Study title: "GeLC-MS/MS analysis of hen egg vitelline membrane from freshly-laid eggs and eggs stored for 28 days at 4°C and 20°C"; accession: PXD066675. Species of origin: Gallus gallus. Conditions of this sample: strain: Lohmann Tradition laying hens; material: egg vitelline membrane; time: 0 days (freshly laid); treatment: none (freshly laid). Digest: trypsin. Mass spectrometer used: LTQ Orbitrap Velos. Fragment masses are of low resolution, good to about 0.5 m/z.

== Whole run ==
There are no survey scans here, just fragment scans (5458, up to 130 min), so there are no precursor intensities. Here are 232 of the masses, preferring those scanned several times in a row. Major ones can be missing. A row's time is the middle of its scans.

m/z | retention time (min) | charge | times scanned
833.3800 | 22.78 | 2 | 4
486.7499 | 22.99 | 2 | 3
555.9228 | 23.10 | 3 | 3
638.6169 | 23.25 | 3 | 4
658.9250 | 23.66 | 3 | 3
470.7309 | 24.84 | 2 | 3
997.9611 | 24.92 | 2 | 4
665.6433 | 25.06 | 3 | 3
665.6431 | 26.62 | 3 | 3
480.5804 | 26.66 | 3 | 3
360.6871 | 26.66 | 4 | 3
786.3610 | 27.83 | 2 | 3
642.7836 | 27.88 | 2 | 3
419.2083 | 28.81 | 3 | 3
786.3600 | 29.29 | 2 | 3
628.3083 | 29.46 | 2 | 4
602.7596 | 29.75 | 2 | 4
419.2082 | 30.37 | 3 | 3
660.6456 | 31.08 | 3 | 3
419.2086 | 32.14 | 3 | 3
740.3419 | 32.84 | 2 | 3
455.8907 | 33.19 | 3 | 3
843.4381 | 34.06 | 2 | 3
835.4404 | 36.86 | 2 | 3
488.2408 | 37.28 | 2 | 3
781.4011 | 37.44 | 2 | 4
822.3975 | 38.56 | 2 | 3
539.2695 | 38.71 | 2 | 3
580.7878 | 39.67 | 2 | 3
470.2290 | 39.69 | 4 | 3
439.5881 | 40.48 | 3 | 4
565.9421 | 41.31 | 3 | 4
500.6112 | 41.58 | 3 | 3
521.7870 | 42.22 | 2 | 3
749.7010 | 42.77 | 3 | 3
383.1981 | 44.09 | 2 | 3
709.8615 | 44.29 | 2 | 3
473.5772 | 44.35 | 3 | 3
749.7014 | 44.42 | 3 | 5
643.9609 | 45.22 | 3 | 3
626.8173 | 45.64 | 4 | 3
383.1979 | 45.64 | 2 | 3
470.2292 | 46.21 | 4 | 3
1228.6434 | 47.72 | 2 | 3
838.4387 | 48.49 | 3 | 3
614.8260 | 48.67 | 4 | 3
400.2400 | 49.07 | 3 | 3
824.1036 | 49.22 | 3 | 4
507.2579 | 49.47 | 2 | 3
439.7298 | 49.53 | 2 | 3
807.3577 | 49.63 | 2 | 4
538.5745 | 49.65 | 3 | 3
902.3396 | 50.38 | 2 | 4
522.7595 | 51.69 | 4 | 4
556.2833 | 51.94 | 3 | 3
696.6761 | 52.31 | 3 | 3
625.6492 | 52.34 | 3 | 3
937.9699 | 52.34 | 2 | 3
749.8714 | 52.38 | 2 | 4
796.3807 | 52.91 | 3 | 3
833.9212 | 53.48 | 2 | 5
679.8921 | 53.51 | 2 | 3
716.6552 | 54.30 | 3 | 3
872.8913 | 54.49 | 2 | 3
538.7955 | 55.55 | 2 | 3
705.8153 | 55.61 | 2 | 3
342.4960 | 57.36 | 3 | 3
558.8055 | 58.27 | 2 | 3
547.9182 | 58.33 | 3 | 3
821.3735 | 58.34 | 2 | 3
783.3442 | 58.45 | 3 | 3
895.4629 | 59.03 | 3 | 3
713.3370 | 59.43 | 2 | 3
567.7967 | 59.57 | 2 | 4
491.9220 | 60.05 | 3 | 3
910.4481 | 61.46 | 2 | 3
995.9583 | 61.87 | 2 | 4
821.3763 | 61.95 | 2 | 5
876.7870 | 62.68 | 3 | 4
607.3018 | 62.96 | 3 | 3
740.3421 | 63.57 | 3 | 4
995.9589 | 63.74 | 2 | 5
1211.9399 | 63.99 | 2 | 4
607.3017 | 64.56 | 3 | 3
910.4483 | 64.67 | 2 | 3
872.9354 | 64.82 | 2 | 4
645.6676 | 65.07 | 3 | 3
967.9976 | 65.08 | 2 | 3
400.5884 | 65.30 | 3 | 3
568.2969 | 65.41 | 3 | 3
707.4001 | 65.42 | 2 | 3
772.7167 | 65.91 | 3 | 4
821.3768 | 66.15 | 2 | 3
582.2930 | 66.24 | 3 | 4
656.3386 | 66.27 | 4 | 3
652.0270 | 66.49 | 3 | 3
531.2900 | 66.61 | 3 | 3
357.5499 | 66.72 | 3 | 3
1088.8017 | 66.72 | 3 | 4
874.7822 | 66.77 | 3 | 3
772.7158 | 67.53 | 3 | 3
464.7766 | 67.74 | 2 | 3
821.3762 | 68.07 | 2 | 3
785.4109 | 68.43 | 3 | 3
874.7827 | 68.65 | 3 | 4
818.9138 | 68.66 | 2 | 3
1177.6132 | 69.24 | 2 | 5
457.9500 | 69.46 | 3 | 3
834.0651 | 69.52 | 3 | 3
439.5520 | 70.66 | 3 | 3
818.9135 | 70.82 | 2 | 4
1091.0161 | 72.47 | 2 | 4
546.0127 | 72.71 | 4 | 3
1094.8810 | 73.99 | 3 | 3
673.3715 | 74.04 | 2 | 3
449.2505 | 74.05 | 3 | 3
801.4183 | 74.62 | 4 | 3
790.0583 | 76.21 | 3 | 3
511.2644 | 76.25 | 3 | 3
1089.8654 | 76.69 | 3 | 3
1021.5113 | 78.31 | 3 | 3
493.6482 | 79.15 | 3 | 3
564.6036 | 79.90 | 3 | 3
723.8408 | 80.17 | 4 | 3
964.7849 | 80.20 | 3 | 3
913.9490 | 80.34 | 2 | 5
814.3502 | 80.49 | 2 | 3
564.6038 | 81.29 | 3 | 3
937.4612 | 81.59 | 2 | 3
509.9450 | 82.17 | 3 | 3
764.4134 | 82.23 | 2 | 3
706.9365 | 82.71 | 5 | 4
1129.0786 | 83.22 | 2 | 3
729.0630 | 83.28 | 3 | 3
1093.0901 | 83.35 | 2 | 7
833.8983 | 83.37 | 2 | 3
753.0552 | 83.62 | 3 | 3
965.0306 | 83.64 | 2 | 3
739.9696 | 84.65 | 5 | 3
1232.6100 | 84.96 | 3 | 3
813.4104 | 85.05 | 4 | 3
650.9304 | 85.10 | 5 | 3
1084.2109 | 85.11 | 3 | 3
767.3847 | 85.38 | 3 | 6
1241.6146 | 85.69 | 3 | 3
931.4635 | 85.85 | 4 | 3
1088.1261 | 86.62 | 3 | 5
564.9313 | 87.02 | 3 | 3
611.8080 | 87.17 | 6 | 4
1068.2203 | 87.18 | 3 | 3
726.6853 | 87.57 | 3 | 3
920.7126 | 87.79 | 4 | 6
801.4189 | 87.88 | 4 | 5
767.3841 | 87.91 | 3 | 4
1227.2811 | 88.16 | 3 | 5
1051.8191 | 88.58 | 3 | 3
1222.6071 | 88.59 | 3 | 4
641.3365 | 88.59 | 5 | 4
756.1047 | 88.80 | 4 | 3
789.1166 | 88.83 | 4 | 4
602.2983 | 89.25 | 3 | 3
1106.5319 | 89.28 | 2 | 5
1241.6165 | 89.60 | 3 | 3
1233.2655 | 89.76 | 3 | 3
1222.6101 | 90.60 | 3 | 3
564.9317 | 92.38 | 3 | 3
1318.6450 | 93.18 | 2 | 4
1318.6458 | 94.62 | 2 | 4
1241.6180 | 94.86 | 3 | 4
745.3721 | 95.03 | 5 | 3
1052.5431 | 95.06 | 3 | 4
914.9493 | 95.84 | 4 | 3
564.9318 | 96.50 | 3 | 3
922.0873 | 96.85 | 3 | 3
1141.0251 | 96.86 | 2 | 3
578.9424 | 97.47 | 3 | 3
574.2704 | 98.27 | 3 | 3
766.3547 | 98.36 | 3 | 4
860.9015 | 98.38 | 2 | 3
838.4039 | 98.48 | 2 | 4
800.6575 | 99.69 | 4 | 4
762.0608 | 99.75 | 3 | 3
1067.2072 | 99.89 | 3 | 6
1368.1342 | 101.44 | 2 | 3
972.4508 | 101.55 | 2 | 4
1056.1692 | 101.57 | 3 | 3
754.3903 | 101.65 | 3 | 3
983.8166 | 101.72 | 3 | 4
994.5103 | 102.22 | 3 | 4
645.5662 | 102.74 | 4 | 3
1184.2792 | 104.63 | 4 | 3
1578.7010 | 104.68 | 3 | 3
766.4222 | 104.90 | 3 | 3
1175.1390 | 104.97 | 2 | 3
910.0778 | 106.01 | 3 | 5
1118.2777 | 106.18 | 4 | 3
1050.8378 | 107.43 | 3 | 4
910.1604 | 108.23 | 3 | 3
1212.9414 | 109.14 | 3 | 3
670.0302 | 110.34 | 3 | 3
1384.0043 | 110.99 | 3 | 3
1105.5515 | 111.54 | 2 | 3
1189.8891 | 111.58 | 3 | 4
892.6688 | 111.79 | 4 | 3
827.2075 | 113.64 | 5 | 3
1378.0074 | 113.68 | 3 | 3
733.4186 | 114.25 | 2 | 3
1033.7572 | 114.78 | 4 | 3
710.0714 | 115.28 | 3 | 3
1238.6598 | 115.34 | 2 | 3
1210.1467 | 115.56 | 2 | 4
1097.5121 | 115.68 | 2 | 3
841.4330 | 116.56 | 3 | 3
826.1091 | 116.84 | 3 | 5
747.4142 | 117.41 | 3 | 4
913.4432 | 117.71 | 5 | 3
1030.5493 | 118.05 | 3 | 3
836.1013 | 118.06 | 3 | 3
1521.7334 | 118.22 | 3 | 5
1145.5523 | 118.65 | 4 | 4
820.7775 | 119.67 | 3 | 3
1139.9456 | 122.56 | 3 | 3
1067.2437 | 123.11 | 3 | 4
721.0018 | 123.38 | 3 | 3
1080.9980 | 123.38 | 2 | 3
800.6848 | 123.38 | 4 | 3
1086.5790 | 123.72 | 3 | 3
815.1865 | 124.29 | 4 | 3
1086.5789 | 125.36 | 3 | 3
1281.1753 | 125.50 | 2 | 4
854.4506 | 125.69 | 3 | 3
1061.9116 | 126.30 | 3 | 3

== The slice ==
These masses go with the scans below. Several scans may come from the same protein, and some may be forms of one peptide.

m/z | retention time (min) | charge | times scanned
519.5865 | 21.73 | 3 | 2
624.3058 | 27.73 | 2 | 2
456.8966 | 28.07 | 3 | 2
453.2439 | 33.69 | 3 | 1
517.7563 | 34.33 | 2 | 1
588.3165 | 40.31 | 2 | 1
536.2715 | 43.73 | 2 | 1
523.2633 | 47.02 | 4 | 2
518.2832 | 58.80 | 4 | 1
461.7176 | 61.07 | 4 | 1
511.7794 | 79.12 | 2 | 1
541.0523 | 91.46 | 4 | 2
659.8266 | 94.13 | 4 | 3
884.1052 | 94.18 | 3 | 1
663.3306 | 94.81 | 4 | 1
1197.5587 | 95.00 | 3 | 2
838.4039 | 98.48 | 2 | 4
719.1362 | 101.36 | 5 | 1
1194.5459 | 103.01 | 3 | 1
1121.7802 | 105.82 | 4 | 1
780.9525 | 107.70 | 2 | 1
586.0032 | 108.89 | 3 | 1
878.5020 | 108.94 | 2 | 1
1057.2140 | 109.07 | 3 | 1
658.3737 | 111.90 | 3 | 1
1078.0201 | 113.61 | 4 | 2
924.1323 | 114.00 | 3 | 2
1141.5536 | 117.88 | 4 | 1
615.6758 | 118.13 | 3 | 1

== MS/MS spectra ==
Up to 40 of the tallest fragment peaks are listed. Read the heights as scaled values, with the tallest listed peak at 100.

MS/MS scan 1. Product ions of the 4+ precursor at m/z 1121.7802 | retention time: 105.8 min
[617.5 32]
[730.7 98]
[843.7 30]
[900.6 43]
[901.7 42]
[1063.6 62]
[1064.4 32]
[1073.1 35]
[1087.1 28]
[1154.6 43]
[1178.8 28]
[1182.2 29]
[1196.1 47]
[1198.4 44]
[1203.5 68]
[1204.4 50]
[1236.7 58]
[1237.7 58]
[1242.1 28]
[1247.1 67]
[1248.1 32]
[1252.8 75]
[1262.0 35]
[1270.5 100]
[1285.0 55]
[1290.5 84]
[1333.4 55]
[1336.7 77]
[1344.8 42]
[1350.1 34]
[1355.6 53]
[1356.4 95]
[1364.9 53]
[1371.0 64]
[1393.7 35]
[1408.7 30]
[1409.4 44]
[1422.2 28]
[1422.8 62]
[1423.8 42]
Potential peptides: no reliable match

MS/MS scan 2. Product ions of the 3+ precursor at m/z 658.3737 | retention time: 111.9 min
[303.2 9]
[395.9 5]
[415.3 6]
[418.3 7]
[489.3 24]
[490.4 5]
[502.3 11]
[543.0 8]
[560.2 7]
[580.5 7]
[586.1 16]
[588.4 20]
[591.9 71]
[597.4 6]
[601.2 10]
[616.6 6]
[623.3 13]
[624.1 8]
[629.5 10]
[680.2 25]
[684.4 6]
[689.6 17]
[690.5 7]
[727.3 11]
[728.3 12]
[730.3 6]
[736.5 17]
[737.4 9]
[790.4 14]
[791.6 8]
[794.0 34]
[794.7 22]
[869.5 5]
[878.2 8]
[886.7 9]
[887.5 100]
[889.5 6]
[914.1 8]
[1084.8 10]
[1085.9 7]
Potential peptides:
  SLWDILKLDVTTVADRK, 0.99
From: Apolipoprotein B (APOB, A0A8V0XV56)
Peak assignments:
* 303.2 = y2
* 395.9 = y7(2+)
* 418.3 = y3
* 489.3 = y4
* 490.4 = y4+i
* 502.3 = b4
* 543.0 = b9(2+)
* 588.4 = y5
* 591.9 = y15(3+)
* 597.4 = b5-H2O
* 623.3 = y11(2+)
* 629.5 = y16(3+)
* 680.2 = y12(2+)
* 684.4 = b12-H2O(2+)
* 689.6 = y6
* 690.5 = y6+i
* 728.3 = b6 or y13-NH3(2+)
* 736.5 = y13(2+)
* 790.4 = y7
* 791.6 = y7+i
* 794.0 = y14(2+)
* 878.2 = y15-H2O(2+)
* 887.5 = y15(2+)
* 889.5 = y8
* 914.1 = b16(2+)
* 1084.8 = b9
* 1085.9 = b9+i

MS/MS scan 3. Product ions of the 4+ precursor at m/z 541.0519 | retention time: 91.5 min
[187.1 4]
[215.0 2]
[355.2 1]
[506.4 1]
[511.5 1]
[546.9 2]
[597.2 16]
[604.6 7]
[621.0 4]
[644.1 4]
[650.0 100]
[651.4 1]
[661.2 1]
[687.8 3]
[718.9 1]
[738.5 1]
Potential peptides:
  TLSAPQKDIDILKSEISFR, 0.99
From: Apolipoprotein B (APOB, A0A8V0XV56)
Peak assignments:
* 215.0 = b2
* 546.9 = y9(2+)
* 597.2 = y15(3+)
* 604.6 = y10(2+)
* 621.0 = y16(3+)
* 650.0 = y17(3+)
* 651.4 = y5
* 687.8 = y18(3+)

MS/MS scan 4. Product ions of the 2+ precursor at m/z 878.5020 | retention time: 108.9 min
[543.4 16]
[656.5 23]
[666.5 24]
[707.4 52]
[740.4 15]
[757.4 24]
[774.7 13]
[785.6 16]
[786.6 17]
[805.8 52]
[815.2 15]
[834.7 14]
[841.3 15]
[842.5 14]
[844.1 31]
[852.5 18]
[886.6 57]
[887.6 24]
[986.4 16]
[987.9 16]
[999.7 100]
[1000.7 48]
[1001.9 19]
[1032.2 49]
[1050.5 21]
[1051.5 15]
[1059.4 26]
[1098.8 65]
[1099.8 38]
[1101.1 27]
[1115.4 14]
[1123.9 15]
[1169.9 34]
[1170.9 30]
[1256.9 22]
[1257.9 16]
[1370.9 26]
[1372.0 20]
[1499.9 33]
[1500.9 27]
Potential peptides:
  KQENSAVITELLAALR, 0.99
From: TNF receptor superfamily member 6b (TNFRSF6B, A0A8V1A134)
Peak assignments:
* 543.4 = y5
* 656.5 = y6
* 740.4 = b7-NH3
* 757.4 = b7
* 785.6 = y7
* 852.5 = b8-H2O
* 886.6 = y8
* 887.6 = y8+i
* 999.7 = y9
* 1000.7 = y9+i
* 1098.8 = y10
* 1099.8 = y10+i
* 1169.9 = y11
* 1170.9 = y11+i
* 1256.9 = y12
* 1257.9 = y12+i
* 1370.9 = y13
* 1372.0 = y13+i
* 1499.9 = y14
* 1500.9 = y14+i

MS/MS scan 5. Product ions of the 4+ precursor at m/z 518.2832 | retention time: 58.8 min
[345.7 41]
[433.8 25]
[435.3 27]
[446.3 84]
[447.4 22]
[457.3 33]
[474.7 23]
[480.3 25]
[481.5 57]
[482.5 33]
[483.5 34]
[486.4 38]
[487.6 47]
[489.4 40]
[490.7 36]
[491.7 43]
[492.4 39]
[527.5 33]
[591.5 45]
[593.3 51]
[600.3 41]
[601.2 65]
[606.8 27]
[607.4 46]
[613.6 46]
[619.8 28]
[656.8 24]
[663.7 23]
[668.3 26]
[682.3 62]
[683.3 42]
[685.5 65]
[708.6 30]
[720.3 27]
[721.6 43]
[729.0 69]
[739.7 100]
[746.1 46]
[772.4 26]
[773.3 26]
Potential peptides:
  SKPTISSGLKVTYDFTTPK, 0.99
From: Apolipoprotein B (APOB, A0A8V0XV56)
Peak assignments:
* 446.3 = y4
* 447.4 = y4+i
* 593.3 = y5
* 600.3 = y10(2+) or b12(2+)
* 656.8 = y11(2+)
* 682.3 = b13(2+)
* 685.5 = y12(2+)
* 708.6 = y6
* 729.0 = y13(2+)
* 739.7 = b14(2+)
* 772.4 = y14(2+)

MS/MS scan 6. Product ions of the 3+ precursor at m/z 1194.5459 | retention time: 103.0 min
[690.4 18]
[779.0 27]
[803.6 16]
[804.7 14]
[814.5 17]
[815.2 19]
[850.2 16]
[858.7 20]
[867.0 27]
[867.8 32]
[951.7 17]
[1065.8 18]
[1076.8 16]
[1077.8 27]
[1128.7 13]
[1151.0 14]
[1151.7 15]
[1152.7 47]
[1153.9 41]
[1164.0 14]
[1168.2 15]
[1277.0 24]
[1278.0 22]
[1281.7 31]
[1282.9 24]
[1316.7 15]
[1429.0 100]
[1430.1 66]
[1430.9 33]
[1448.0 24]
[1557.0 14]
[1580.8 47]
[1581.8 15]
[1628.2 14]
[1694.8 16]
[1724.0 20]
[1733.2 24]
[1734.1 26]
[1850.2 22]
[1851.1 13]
Potential peptides:
  HGLDNYRGYSLGNWVC[Trioxidation]AAKFESNFNTQATNR, 0.85
  none of these, 0.15
From: Lysozyme C (LYZ, P00698)
Peak assignments:
* 690.4 = y6
* 850.2 = y15(2+)
* 867.0 = b15(2+)
* 951.7 = y8
* 1065.8 = y9
* 1076.8 = b9
* 1077.8 = b19(2+)
* 1152.7 = y10
* 1164.0 = b10
* 1277.0 = b11
* 1278.0 = b11+i
* 1281.7 = y11
* 1282.9 = y11+i
* 1429.0 = y12
* 1430.1 = y12+i
* 1430.9 = b13-NH3
* 1448.0 = b13
* 1557.0 = y13
* 1628.2 = y14
* 1733.2 = b15
* 1734.1 = b15+i
* 1850.2 = y16
* 1851.1 = y16+i

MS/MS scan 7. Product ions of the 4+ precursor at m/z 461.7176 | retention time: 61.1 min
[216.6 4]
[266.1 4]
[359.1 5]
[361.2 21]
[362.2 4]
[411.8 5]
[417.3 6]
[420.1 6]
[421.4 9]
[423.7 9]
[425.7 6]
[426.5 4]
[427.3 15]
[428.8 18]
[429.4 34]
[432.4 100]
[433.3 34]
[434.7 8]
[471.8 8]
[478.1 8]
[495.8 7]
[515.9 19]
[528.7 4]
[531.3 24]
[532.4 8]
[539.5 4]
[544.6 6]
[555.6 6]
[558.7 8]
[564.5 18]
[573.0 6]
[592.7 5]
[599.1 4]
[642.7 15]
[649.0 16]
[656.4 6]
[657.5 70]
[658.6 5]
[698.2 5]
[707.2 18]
Potential peptides:
  KIVSDGNGM[Oxidation]NAWVAWR with an aluminium ion in place of three protons (+23.958 Da) (unlocalised), 0.40
  none of these, 0.60
From: Lysozyme C (LYZ, P00698), if the peptide is right
Peak assignments:
* 361.2 = y2
* 362.2 = y2+i
* 432.4 = y3
* 433.3 = y3+i
* 471.8 = b9(2+)
* 531.3 = y4
* 532.4 = y4+i
* 564.5 = b11(2+)
* 657.5 = b12(2+)
* 707.2 = b13(2+)

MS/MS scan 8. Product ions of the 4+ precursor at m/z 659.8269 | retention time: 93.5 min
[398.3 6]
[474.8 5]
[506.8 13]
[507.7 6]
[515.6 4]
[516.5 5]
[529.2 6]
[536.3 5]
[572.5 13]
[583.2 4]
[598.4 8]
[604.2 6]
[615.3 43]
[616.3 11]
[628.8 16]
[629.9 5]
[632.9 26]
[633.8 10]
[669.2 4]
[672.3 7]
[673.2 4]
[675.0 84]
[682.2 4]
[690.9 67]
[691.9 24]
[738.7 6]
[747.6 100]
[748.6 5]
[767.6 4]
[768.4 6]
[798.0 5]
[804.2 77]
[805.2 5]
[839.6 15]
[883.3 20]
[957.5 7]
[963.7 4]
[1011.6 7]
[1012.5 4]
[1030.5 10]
Potential peptides:
  NLC[Carbamidomethyl]NIPC[Carbamidomethyl]SALLSSDITASVNC[Carbamidomethyl]AKK, 0.90
From: Lysozyme C (LYZ, P00698)
Peak assignments:
* 572.5 = b10(2+)
* 598.4 = b5-NH3
* 615.3 = b5
* 616.3 = b5+i
* 628.8 = b11(2+)
* 672.3 = b12(2+)
* 675.0 = y19(3+)
* 690.9 = y13(2+)
* 747.6 = y14(2+)
* 804.2 = y15(2+)
* 839.6 = y16(2+)
* 883.3 = y17(2+)
* 1011.6 = y19(2+)
* 1030.5 = b9

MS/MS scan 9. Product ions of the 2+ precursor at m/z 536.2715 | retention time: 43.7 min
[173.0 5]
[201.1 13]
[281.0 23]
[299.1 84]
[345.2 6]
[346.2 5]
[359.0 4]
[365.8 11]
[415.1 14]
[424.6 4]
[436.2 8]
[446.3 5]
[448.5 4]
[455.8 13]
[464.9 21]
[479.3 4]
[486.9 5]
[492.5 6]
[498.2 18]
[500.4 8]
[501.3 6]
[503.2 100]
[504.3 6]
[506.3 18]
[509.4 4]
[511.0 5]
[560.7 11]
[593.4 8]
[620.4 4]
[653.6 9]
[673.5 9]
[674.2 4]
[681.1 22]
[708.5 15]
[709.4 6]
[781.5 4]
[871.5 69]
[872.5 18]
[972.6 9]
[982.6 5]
Against scan 5, the neutral mass is about 998.58 Da lighter. The peaks in common include that scan's y4, y5 and y6.
Potential peptides:
  VTYDFTTPK, 0.99
From: Apolipoprotein B (APOB, A0A8V0XV56)
Peak assignments:
* 345.2 = y3
* 436.2 = y7(2+)
* 446.3 = y4
* 479.3 = b4
* 486.9 = y8(2+)
* 593.4 = y5
* 708.5 = y6
* 871.5 = y7
* 872.5 = y7+i
* 972.6 = y8

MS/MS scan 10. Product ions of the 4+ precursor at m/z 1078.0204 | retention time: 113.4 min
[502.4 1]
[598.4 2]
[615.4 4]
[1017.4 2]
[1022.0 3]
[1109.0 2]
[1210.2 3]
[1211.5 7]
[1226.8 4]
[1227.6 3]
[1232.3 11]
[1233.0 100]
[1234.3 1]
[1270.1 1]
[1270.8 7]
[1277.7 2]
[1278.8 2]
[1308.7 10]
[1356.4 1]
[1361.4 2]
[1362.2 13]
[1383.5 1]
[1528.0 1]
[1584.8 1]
Potential peptides:
  NLC[Carbamidomethyl]NIPC[Carbamidomethyl]SALLSSDITASVNC[Carbamidomethyl]AKKIVSDGNGM[Oxidation]NAWVAWR, 0.60
  none of these, 0.40
From: Lysozyme C (LYZ, P00698), if the peptide is right
Peak assignments:
* 502.4 = b4
* 615.4 = b5
* 1277.7 = y11

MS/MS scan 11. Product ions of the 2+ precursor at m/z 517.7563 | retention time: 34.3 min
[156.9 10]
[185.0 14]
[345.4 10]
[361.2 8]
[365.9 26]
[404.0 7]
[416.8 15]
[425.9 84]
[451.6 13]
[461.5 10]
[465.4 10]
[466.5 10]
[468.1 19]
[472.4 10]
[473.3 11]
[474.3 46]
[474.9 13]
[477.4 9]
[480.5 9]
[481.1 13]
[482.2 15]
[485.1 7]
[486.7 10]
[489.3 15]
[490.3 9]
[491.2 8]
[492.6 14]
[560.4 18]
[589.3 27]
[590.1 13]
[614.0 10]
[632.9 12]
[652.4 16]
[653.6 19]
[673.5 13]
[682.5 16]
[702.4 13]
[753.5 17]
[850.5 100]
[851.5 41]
Potential peptides:
  SPPTYQWR, 0.99
From: TNF receptor superfamily member 6b (TNFRSF6B, A0A8V1A134)
Peak assignments:
* 185.0 = b2
* 361.2 = y2
* 425.9 = y6(2+)
* 474.3 = y7(2+)
* 489.3 = y3
* 652.4 = y4
* 753.5 = y5
* 850.5 = y6
* 851.5 = y6+i

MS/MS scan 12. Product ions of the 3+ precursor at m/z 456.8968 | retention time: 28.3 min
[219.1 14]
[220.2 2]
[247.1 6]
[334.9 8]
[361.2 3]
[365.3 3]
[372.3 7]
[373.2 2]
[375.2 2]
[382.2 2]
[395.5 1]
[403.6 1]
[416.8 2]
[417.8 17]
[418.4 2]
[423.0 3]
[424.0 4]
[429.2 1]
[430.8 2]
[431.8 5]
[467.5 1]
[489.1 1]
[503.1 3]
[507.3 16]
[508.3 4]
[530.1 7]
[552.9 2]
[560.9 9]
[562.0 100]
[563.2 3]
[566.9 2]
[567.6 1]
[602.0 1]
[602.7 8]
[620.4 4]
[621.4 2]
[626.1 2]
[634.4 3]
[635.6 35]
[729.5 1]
Potential peptides:
  VFGRC[Carbamidomethyl]ELAAAM[Oxidation]K, 0.99
From: Lysozyme C (LYZ, P00698)
Peak assignments:
* 219.1 = a2 or y4(2+)
* 247.1 = b2
* 365.3 = y3
* 423.0 = b7-H2O(2+)
* 431.8 = b7(2+)
* 503.1 = b9(2+)
* 507.3 = y5
* 508.3 = y5+i
* 562.0 = y10(2+)
* 602.7 = b11-H2O(2+)
* 635.6 = y11(2+)

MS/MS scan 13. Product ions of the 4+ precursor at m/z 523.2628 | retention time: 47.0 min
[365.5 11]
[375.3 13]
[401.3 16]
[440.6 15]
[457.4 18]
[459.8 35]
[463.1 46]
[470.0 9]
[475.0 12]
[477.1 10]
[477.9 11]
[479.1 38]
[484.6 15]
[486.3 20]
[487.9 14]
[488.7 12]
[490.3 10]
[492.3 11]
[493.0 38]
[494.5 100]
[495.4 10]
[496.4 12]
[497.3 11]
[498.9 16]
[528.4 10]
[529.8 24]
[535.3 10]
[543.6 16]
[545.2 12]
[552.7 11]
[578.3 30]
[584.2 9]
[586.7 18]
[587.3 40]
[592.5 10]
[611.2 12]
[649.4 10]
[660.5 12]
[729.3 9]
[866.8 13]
Potential peptides:
  KIVSDGNGM[Oxidation]NAWVAWRNR, 0.90
From: Lysozyme C (LYZ, P00698)
Peak assignments:
* 459.8 = b9(2+) or y11(3+)
* 494.5 = y7(2+)
* 587.3 = y9(2+)
* 660.5 = y10(2+)

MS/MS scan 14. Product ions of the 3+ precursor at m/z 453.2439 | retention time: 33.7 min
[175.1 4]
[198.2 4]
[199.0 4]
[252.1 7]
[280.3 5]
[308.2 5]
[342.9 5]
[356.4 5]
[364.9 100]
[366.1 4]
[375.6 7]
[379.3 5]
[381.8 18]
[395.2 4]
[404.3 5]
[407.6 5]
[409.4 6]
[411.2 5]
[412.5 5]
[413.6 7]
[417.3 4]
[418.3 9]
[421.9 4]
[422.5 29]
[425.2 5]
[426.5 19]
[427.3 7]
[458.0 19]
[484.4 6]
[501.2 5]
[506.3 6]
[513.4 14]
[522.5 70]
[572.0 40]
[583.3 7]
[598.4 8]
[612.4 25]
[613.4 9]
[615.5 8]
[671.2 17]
Potential peptides:
  QSVEADINGLRR, 0.98
From: Keratin, type I cytoskeletal 10 (KRT10, P13645, Homo sapiens) (or a close relative), a common contaminant
Peak assignments:
* 175.1 = y1
* 364.9 = y6(2+)
* 381.8 = y10(3+)
* 422.5 = y7(2+)
* 458.0 = y8(2+) or b9(2+)
* 501.2 = y4
* 513.4 = y9-H2O(2+)
* 522.5 = y9(2+)
* 572.0 = y10(2+)
* 598.4 = y5-NH3
* 612.4 = b6-H2O
* 613.4 = b6-H2O+i
* 615.5 = y11(2+) or y5

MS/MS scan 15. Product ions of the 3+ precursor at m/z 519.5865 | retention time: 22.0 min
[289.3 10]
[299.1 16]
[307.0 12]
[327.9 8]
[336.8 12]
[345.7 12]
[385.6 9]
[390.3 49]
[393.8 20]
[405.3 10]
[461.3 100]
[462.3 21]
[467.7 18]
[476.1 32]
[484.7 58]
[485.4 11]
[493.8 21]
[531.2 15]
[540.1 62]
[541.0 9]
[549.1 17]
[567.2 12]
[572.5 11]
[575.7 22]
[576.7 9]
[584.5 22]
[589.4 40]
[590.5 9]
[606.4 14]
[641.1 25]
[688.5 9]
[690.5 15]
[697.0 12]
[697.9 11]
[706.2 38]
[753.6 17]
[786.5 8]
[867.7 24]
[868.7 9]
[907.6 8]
Potential peptides:
  KFESNFNTQATNR, 0.99
From: Lysozyme C (LYZ, P00698)
Peak assignments:
* 289.3 = y2
* 345.7 = y6(2+)
* 390.3 = y3
* 405.3 = b3
* 461.3 = y4
* 462.3 = y4+i
* 476.1 = y8(2+) or b8-H2O(2+)
* 484.7 = b8(2+)
* 540.1 = b9-H2O(2+)
* 549.1 = b9(2+)
* 584.5 = b10(2+)
* 589.4 = y5
* 590.5 = y5+i
* 606.4 = b5
* 690.5 = y6
* 753.6 = b6
* 867.7 = b7
* 868.7 = b7+i

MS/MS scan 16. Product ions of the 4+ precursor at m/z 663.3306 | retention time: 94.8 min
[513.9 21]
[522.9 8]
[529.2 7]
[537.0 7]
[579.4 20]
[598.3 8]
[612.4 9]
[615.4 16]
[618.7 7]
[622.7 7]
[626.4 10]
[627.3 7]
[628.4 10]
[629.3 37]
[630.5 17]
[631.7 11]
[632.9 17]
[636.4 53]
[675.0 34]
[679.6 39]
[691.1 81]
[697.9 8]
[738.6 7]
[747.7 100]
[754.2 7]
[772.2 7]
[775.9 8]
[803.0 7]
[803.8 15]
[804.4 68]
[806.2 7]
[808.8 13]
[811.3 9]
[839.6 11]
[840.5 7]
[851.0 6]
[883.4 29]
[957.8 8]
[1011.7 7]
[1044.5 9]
Potential peptides:
  NLC[Carbamidomethyl]NIPC[Propionamide]SALLSSDITASVNC[Carbamidomethyl]AKK, 0.40
  none of these, 0.60
From: Lysozyme C (LYZ, P00698), if the peptide is right
Peak assignments:
* 598.3 = b5-NH3
* 615.4 = b5
* 679.6 = b12(2+) or y19(3+)
* 691.1 = y13(2+)
* 747.7 = y14(2+)
* 804.4 = y15(2+)
* 839.6 = y16(2+)
* 883.4 = y17(2+)
* 1044.5 = b9

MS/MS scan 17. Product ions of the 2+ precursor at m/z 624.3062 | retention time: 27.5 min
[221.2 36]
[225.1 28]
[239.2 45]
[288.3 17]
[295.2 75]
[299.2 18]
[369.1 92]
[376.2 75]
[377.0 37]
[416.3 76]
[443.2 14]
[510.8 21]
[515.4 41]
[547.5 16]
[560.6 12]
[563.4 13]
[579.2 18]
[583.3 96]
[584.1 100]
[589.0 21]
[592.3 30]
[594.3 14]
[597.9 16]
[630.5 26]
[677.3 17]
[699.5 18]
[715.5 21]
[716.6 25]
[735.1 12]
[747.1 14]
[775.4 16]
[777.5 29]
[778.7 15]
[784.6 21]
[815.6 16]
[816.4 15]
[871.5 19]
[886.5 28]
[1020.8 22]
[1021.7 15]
Potential peptides:
  QVDQM[Oxidation]DVQLR, 0.99
From: Apolipoprotein B (APOB, A0A8V0XV56)
Peak assignments:
* 288.3 = y2
* 416.3 = y3
* 443.2 = a4
* 510.8 = y8(2+)
* 515.4 = y4
* 560.6 = y9(2+)
* 630.5 = y5
* 777.5 = y6

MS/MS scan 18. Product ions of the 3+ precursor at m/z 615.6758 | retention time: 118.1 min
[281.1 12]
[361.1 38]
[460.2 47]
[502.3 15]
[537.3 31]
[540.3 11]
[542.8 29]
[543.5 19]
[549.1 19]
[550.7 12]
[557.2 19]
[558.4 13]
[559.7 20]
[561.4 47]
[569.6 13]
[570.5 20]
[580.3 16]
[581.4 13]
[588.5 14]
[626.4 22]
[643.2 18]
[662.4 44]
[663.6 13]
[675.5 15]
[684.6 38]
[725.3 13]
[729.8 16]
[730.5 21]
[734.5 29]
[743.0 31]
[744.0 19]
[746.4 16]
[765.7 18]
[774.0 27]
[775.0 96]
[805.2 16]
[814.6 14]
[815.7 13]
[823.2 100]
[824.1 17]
Compared with scan 2, the neutral mass is about 128.09 Da lighter. Shared peaks include that scan's b4 and b9(2+). Shifted by that mass, divided by the ion's charge: that scan's y4 to 361.1 (y3 here), y5 to 460.2 (y4 here), y6 to 561.4 (y5 here), y7 to 662.4 (y6 here), y11(2+) to 559.7 (y10(2+) here).
Potential peptides:
  SLWDILKLDVTTVADR, 0.99
From: Apolipoprotein B (APOB, A0A8V0XV56)
Peak assignments:
* 361.1 = y3
* 460.2 = y4
* 502.3 = b4
* 542.8 = b9(2+)
* 559.7 = y10(2+)
* 561.4 = y5
* 643.2 = b11(2+)
* 662.4 = y6
* 663.6 = y6+i
* 684.6 = b12-H2O(2+)
* 729.8 = y13(2+)
* 743.0 = b13(2+)
* 823.2 = y14(2+)

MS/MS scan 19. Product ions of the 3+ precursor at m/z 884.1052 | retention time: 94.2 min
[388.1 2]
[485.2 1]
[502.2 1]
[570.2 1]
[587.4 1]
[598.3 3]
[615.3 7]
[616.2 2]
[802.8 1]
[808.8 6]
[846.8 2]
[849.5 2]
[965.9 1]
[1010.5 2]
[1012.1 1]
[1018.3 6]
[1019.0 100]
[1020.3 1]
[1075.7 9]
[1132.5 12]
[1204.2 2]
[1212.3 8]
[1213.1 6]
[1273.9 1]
Potential peptides:
  NLC[Carbamidomethyl]NIPC[Carbamidomethyl]SALLSSDITASVNC[Carbamidomethyl]AK[Methyl]K, 0.20
  NLC[Carbamidomethyl]NIPC[Carbamidomethyl]SALLSSD[Methyl]ITASVNC[Carbamidomethyl]AKK, 0.10
  none of these, 0.70
Positional isomers that this scan does not fully resolve.
From: Lysozyme C (LYZ, P00698), if the peptide is right
Peak assignments for the first candidate:
* 388.1 = b3
* 598.3 = b5-NH3
* 615.3 = b5
* 808.8 = y22(3+)
* 1018.3 = y19(2+)
* 1132.5 = y21(2+)
* 1212.3 = y22(2+)

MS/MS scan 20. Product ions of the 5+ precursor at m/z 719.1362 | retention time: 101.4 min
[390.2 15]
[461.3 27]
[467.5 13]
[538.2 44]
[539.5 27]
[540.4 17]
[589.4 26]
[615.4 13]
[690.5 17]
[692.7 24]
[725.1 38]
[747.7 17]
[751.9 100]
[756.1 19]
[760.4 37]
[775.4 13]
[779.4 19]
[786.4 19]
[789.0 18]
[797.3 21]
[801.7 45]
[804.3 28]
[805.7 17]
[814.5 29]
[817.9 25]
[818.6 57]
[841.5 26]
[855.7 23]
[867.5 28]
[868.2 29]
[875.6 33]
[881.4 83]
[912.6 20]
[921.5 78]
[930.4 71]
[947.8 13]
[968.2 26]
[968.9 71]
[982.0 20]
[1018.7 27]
Relative to scan 15, this peptide measures about 2034.91 Da heavier. Recurring here: scan 15's y3, y4, y5 and y6.
Potential peptides:
  HGLDN[Deamidated]YRGYSLGNWVC[Carbamidomethyl]AAKFESNFNTQATNR, 0.65
  HGLDNYRGYSLGN[Deamidated]WVC[Carbamidomethyl]AAKFESNFNTQATNR, 0.25
Positional isomers that this scan does not fully resolve.
From: Lysozyme C (LYZ, P00698)
Peak assignments for the first candidate:
* 390.2 = y3
* 461.3 = y4
* 538.2 = b5
* 539.5 = b9(2+)
* 589.4 = y5
* 690.5 = y6
* 725.1 = b13(2+)
* 786.4 = y7-H2O
* 804.3 = y7
* 814.5 = y14(2+) or b21(3+)
* 817.9 = b14(2+)
* 867.5 = b15(2+)
* 881.4 = b23(3+)
* 912.6 = y24(3+)
* 930.4 = y16(2+) or b24(3+)
* 947.8 = b16(2+)
* 968.2 = b25(3+)
* 1018.7 = b18(2+)

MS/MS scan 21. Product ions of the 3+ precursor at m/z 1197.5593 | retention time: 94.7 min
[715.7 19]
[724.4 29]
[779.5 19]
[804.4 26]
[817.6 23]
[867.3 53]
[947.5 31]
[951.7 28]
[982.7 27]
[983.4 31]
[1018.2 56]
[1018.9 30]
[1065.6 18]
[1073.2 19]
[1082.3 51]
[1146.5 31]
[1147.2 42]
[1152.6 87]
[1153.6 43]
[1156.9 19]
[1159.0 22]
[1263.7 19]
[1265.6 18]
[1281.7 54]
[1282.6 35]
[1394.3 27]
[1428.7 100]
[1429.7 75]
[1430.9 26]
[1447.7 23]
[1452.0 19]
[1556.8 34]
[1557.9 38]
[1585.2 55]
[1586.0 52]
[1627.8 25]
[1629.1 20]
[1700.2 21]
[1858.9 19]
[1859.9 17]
Against scan 6, this peptide measures about 9.04 Da heavier. The peaks in common include that scan's b15(2+), y8, y9, y10, y11, y12, y13 and y14. Moved by the same mass, divided by the ion's charge: that scan's b19(2+) to 1082.3, y16 to 1858.9.
Potential peptides:
  HGLDNYRGYSLGNWVC[Carbamidomethyl]AAKFESNFNTQATNR, 0.90
From: Lysozyme C (LYZ, P00698)
Peak assignments:
* 724.4 = b13(2+)
* 804.4 = y7
* 817.6 = b14(2+)
* 867.3 = b15(2+)
* 951.7 = y8
* 982.7 = b17(2+)
* 1018.2 = b18(2+)
* 1018.9 = y26(3+)
* 1065.6 = y9
* 1082.3 = b19(2+)
* 1152.6 = y10
* 1153.6 = y10+i
* 1263.7 = b22(2+) or y11-H2O
* 1281.7 = y11
* 1282.6 = y11+i
* 1394.3 = b24(2+)
* 1428.7 = y12
* 1429.7 = y12+i
* 1447.7 = b13
* 1556.8 = y13
* 1557.9 = y13+i
* 1585.2 = y27(2+)
* 1627.8 = y14
* 1858.9 = y16
* 1859.9 = y16+i

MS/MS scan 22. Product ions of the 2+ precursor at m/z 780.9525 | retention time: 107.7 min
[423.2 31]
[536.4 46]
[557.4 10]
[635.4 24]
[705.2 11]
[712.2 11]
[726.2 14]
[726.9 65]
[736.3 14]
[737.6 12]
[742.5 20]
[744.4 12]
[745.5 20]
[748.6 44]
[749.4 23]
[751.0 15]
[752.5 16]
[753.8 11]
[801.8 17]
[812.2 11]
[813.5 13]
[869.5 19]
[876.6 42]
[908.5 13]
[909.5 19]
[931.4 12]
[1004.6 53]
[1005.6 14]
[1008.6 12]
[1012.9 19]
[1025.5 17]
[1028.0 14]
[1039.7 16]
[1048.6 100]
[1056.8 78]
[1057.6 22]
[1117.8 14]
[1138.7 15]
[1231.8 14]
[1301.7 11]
Potential peptides:
  LSENLQQLVLYIK, 0.99
From: Apolipoprotein B (APOB, A0A8V0XV56)
Peak assignments:
* 423.2 = y3
* 536.4 = y4
* 557.4 = b5
* 635.4 = y5
* 748.6 = y6
* 749.4 = y6+i
* 813.5 = b7
* 876.6 = y7
* 908.5 = b8-H2O
* 909.5 = b8-NH3
* 1004.6 = y8
* 1005.6 = y8+i
* 1008.6 = b9-NH3
* 1025.5 = b9
* 1117.8 = y9
* 1138.7 = b10
* 1231.8 = y10
* 1301.7 = b11

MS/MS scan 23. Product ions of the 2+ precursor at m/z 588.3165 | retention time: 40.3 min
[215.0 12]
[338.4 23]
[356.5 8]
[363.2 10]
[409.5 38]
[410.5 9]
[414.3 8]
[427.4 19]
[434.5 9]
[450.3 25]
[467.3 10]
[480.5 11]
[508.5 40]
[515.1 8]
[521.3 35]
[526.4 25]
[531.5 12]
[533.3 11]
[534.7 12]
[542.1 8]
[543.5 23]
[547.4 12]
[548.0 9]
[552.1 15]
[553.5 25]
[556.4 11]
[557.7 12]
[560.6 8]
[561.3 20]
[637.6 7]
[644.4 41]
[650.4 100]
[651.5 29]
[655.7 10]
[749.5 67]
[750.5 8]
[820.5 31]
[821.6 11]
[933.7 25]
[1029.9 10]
Potential peptides:
  EILAVEASTSR, 0.99
From: Apolipoprotein B (APOB, A0A8V0XV56)
Peak assignments:
* 338.4 = b3-H2O
* 363.2 = y3
* 409.5 = b4-H2O
* 410.5 = b4-H2O+i
* 427.4 = b4
* 450.3 = y4
* 467.3 = y9(2+)
* 521.3 = y5
* 526.4 = b5
* 637.6 = b6-H2O
* 650.4 = y6
* 651.5 = y6+i
* 749.5 = y7
* 750.5 = y7+i
* 820.5 = y8
* 821.6 = y8+i
* 933.7 = y9

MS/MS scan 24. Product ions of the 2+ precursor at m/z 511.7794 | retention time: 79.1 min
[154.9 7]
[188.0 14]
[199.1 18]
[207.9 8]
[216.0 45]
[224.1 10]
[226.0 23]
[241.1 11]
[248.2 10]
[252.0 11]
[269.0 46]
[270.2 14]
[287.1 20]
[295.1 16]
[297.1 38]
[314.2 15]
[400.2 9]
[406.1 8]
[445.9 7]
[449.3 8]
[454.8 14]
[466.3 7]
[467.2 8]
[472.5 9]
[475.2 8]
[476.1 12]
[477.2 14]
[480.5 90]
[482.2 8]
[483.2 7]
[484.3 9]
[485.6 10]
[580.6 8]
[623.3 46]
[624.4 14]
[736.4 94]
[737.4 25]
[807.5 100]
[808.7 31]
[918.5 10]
Potential peptides:
  NTALDFLTK, 0.99
From: Apolipoprotein B (APOB, A0A8V0XV56)
Peak assignments:
* 188.0 = a2
* 199.1 = b2-NH3
* 216.0 = b2
* 248.2 = y2
* 269.0 = b3-H2O
* 287.1 = b3
* 400.2 = b4
* 445.9 = y8-H2O(2+)
* 454.8 = y8(2+)
* 623.3 = y5
* 624.4 = y5+i
* 736.4 = y6
* 737.4 = y6+i
* 807.5 = y7

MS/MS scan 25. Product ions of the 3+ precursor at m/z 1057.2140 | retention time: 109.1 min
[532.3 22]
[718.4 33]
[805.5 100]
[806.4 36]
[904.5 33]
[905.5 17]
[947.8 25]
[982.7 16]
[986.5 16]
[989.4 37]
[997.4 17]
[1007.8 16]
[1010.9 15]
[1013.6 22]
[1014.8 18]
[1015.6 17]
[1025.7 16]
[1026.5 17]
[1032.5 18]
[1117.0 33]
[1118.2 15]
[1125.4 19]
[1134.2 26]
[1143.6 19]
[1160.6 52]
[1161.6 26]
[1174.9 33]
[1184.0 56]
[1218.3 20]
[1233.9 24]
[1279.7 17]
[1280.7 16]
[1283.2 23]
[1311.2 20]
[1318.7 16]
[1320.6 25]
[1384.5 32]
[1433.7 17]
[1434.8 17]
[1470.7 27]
Potential peptides:
  LTGKIDFLNNYGLSLSSSVQQVSWQATGR, 0.90
From: Apolipoprotein B (APOB, A0A8V0XV56)
Peak assignments:
* 532.3 = y5
* 718.4 = y6
* 805.5 = y7
* 806.4 = y7+i
* 904.5 = y8
* 905.5 = y8+i
* 1015.6 = y9-NH3
* 1032.5 = y9
* 1143.6 = y10-NH3
* 1160.6 = y10
* 1161.6 = y10+i
* 1279.7 = b11
* 1280.7 = b11+i
* 1318.7 = b12-H2O
* 1433.7 = y13
* 1434.8 = y13+i

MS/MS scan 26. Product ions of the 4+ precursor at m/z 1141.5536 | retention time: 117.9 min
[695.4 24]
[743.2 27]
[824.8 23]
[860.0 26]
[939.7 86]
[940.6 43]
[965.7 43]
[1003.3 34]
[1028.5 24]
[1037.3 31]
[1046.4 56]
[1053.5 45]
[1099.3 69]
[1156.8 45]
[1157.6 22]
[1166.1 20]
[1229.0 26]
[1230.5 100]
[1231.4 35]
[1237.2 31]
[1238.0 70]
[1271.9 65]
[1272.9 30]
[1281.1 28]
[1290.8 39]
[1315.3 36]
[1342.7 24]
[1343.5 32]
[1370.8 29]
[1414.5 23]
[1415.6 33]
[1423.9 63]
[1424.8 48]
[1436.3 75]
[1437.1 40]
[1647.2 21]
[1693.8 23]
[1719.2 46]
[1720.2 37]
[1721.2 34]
Potential peptides: no reliable match

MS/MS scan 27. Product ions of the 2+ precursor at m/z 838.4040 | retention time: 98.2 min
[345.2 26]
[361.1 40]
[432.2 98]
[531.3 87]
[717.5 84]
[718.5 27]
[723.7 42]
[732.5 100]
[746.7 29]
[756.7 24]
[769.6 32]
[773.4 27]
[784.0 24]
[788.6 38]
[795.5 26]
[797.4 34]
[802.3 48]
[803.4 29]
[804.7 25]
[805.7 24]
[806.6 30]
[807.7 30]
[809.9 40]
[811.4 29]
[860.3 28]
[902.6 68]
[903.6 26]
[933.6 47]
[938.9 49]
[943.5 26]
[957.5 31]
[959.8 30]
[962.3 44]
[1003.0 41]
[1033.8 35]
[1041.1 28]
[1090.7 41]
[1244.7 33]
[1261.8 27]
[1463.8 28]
Potential peptides:
  IVSDGNGMNAWVAWR, 0.99
From: Lysozyme C (LYZ, P00698)
Peak assignments:
* 361.1 = y2
* 432.2 = y3
* 531.3 = y4
* 717.5 = y5
* 718.5 = y5+i
* 732.5 = y13(2+)
* 788.6 = y6
* 902.6 = y7
* 903.6 = y7+i
* 1033.8 = y8
* 1090.7 = y9
* 1244.7 = b12
* 1261.8 = y11
* 1463.8 = y13

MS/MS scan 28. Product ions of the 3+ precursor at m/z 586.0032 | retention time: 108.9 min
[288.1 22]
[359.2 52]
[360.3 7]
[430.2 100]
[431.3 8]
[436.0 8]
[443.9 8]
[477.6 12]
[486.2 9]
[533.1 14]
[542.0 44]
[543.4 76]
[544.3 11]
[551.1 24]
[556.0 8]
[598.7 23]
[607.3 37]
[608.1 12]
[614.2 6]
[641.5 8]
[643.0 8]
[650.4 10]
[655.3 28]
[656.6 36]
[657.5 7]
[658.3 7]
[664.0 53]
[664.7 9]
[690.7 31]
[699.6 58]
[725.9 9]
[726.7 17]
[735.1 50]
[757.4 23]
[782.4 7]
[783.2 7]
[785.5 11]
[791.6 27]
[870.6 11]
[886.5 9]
Same neutral mass as scan 4, in a different charge state and at about the same time. The peaks in common include scan 4's b7, y5, y6, y7 and y8.
Potential peptides:
  KQENSAVITELLAALR, 0.99
From: TNF receptor superfamily member 6b (TNFRSF6B, A0A8V1A134)
Peak assignments:
* 288.1 = y2
* 359.2 = y3
* 360.3 = y3+i
* 430.2 = y4
* 431.3 = y4+i
* 436.0 = b8(2+)
* 443.9 = y8(2+)
* 486.2 = b9(2+)
* 542.0 = b10-H2O(2+)
* 543.4 = y5
* 544.3 = y5+i
* 551.1 = b10(2+)
* 607.3 = b11(2+)
* 656.6 = y6
* 657.5 = y6+i
* 658.3 = b6
* 664.0 = b12(2+)
* 699.6 = b13(2+)
* 725.9 = b14-H2O(2+)
* 735.1 = b14(2+)
* 757.4 = b7
* 782.4 = b15-H2O(2+)
* 785.5 = y7
* 791.6 = b15(2+)
* 870.6 = b8
* 886.5 = y8

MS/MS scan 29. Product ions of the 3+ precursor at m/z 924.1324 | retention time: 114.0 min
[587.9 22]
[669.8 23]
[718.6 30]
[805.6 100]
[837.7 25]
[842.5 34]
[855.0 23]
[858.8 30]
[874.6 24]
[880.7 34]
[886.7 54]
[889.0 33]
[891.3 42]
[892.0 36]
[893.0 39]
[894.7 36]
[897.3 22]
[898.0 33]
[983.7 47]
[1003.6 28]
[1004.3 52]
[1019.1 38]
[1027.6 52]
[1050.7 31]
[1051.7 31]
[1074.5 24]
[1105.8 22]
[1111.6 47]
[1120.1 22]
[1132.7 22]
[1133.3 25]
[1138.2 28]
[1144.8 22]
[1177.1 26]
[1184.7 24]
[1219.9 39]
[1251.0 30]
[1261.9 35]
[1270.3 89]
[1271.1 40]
Relative to scan 25, the neutral mass is about 399.24 Da lighter. The peaks in common include that scan's y6 and y7. Moved by the same mass: that scan's b11 to 880.7 (b7 here).
Potential peptides:
  IDFLNNYGLSLSSSVQQVSWQATGR, 0.90
From: Apolipoprotein B (APOB, A0A8V0XV56)
Peak assignments:
* 669.8 = b12(2+)
* 718.6 = y6
* 805.6 = y7
* 880.7 = b7
* 983.7 = b18(2+)
* 1050.7 = b9
* 1120.1 = b20(2+)
* 1219.9 = b22(2+)
* 1270.3 = b23(2+)

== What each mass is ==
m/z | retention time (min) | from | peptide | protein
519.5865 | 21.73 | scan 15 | KFESNFNTQATNR | LYZ
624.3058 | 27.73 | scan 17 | QVDQM[Oxidation]DVQLR | APOB
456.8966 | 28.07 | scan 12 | VFGRC[Carbamidomethyl]ELAAAM[Oxidation]K | LYZ
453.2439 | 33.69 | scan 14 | QSVEADINGLRR | KRT10 of Homo sapiens (or a close relative), a contaminant
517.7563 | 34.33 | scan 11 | SPPTYQWR | TNFRSF6B
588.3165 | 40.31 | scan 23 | EILAVEASTSR | APOB
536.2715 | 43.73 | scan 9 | VTYDFTTPK | APOB
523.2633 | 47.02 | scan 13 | KIVSDGNGM[Oxidation]NAWVAWRNR | LYZ
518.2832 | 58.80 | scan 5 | SKPTISSGLKVTYDFTTPK | APOB
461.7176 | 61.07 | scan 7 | KIVSDGNGM[Oxidation]NAWVAWR, carrying an aluminium ion in place of three protons (+23.958 Da) at an undetermined site (only a guess) | LYZ, if the peptide is right
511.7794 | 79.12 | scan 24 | NTALDFLTK | APOB
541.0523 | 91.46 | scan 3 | TLSAPQKDIDILKSEISFR | APOB
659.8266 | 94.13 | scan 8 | NLC[Carbamidomethyl]NIPC[Carbamidomethyl]SALLSSDITASVNC[Carbamidomethyl]AKK | LYZ
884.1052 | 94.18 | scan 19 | NLC[Carbamidomethyl]NIPC[Carbamidomethyl]SALLSSDITASVNC[Carbamidomethyl]AK[Methyl]K (only a guess) | LYZ, if the peptide is right
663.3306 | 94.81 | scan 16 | NLC[Carbamidomethyl]NIPC[Propionamide]SALLSSDITASVNC[Carbamidomethyl]AKK (only a guess) | LYZ, if the peptide is right
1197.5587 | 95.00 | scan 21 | HGLDNYRGYSLGNWVC[Carbamidomethyl]AAKFESNFNTQATNR | LYZ
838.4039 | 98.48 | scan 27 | IVSDGNGMNAWVAWR | LYZ
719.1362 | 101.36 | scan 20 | HGLDN[Deamidated]YRGYSLGNWVC[Carbamidomethyl]AAKFESNFNTQATNR (site uncertain) | LYZ
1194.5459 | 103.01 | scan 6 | HGLDNYRGYSLGNWVC[Trioxidation]AAKFESNFNTQATNR | LYZ
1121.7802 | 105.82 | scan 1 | unlabelled | -
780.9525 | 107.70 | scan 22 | LSENLQQLVLYIK | APOB
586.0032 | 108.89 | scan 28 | KQENSAVITELLAALR | TNFRSF6B
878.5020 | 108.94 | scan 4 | KQENSAVITELLAALR | TNFRSF6B
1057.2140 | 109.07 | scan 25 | LTGKIDFLNNYGLSLSSSVQQVSWQATGR | APOB
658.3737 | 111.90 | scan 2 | SLWDILKLDVTTVADRK | APOB
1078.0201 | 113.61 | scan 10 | NLC[Carbamidomethyl]NIPC[Carbamidomethyl]SALLSSDITASVNC[Carbamidomethyl]AKKIVSDGNGM[Oxidation]NAWVAWR (uncertain) | LYZ, if the peptide is right
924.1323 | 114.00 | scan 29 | IDFLNNYGLSLSSSVQQVSWQATGR | APOB
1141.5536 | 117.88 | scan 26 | unlabelled | -
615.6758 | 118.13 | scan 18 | SLWDILKLDVTTVADR | APOB

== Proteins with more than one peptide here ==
- Scans 2, 3, 5, 9, 17, 18, 22, 23, 24, 25 and 29: 11 peptides of Apolipoprotein B (APOB, A0A8V0XV56). These scans cover residues 3055-3083, 3204-3212, 3443-3461, 3542-3552, 3677-3693, 4024-4042, 4117-4126 and 4365-4377 of its 4631 residues.
- Scans 4, 11 and 28: 2 peptides of TNF receptor superfamily member 6b (TNFRSF6B, A0A8V1A134). These scans cover residues 76-83 and 310-325 of its 342 residues.
- Scans 6, 8, 12, 13, 15, 20, 21 and 27: 6 peptides of Lysozyme C (LYZ, P00698). These scans cover residues 20-31, 33-63 and 92-132 of its 147 residues. Scans 7, 10, 16 and 19 may belong here too.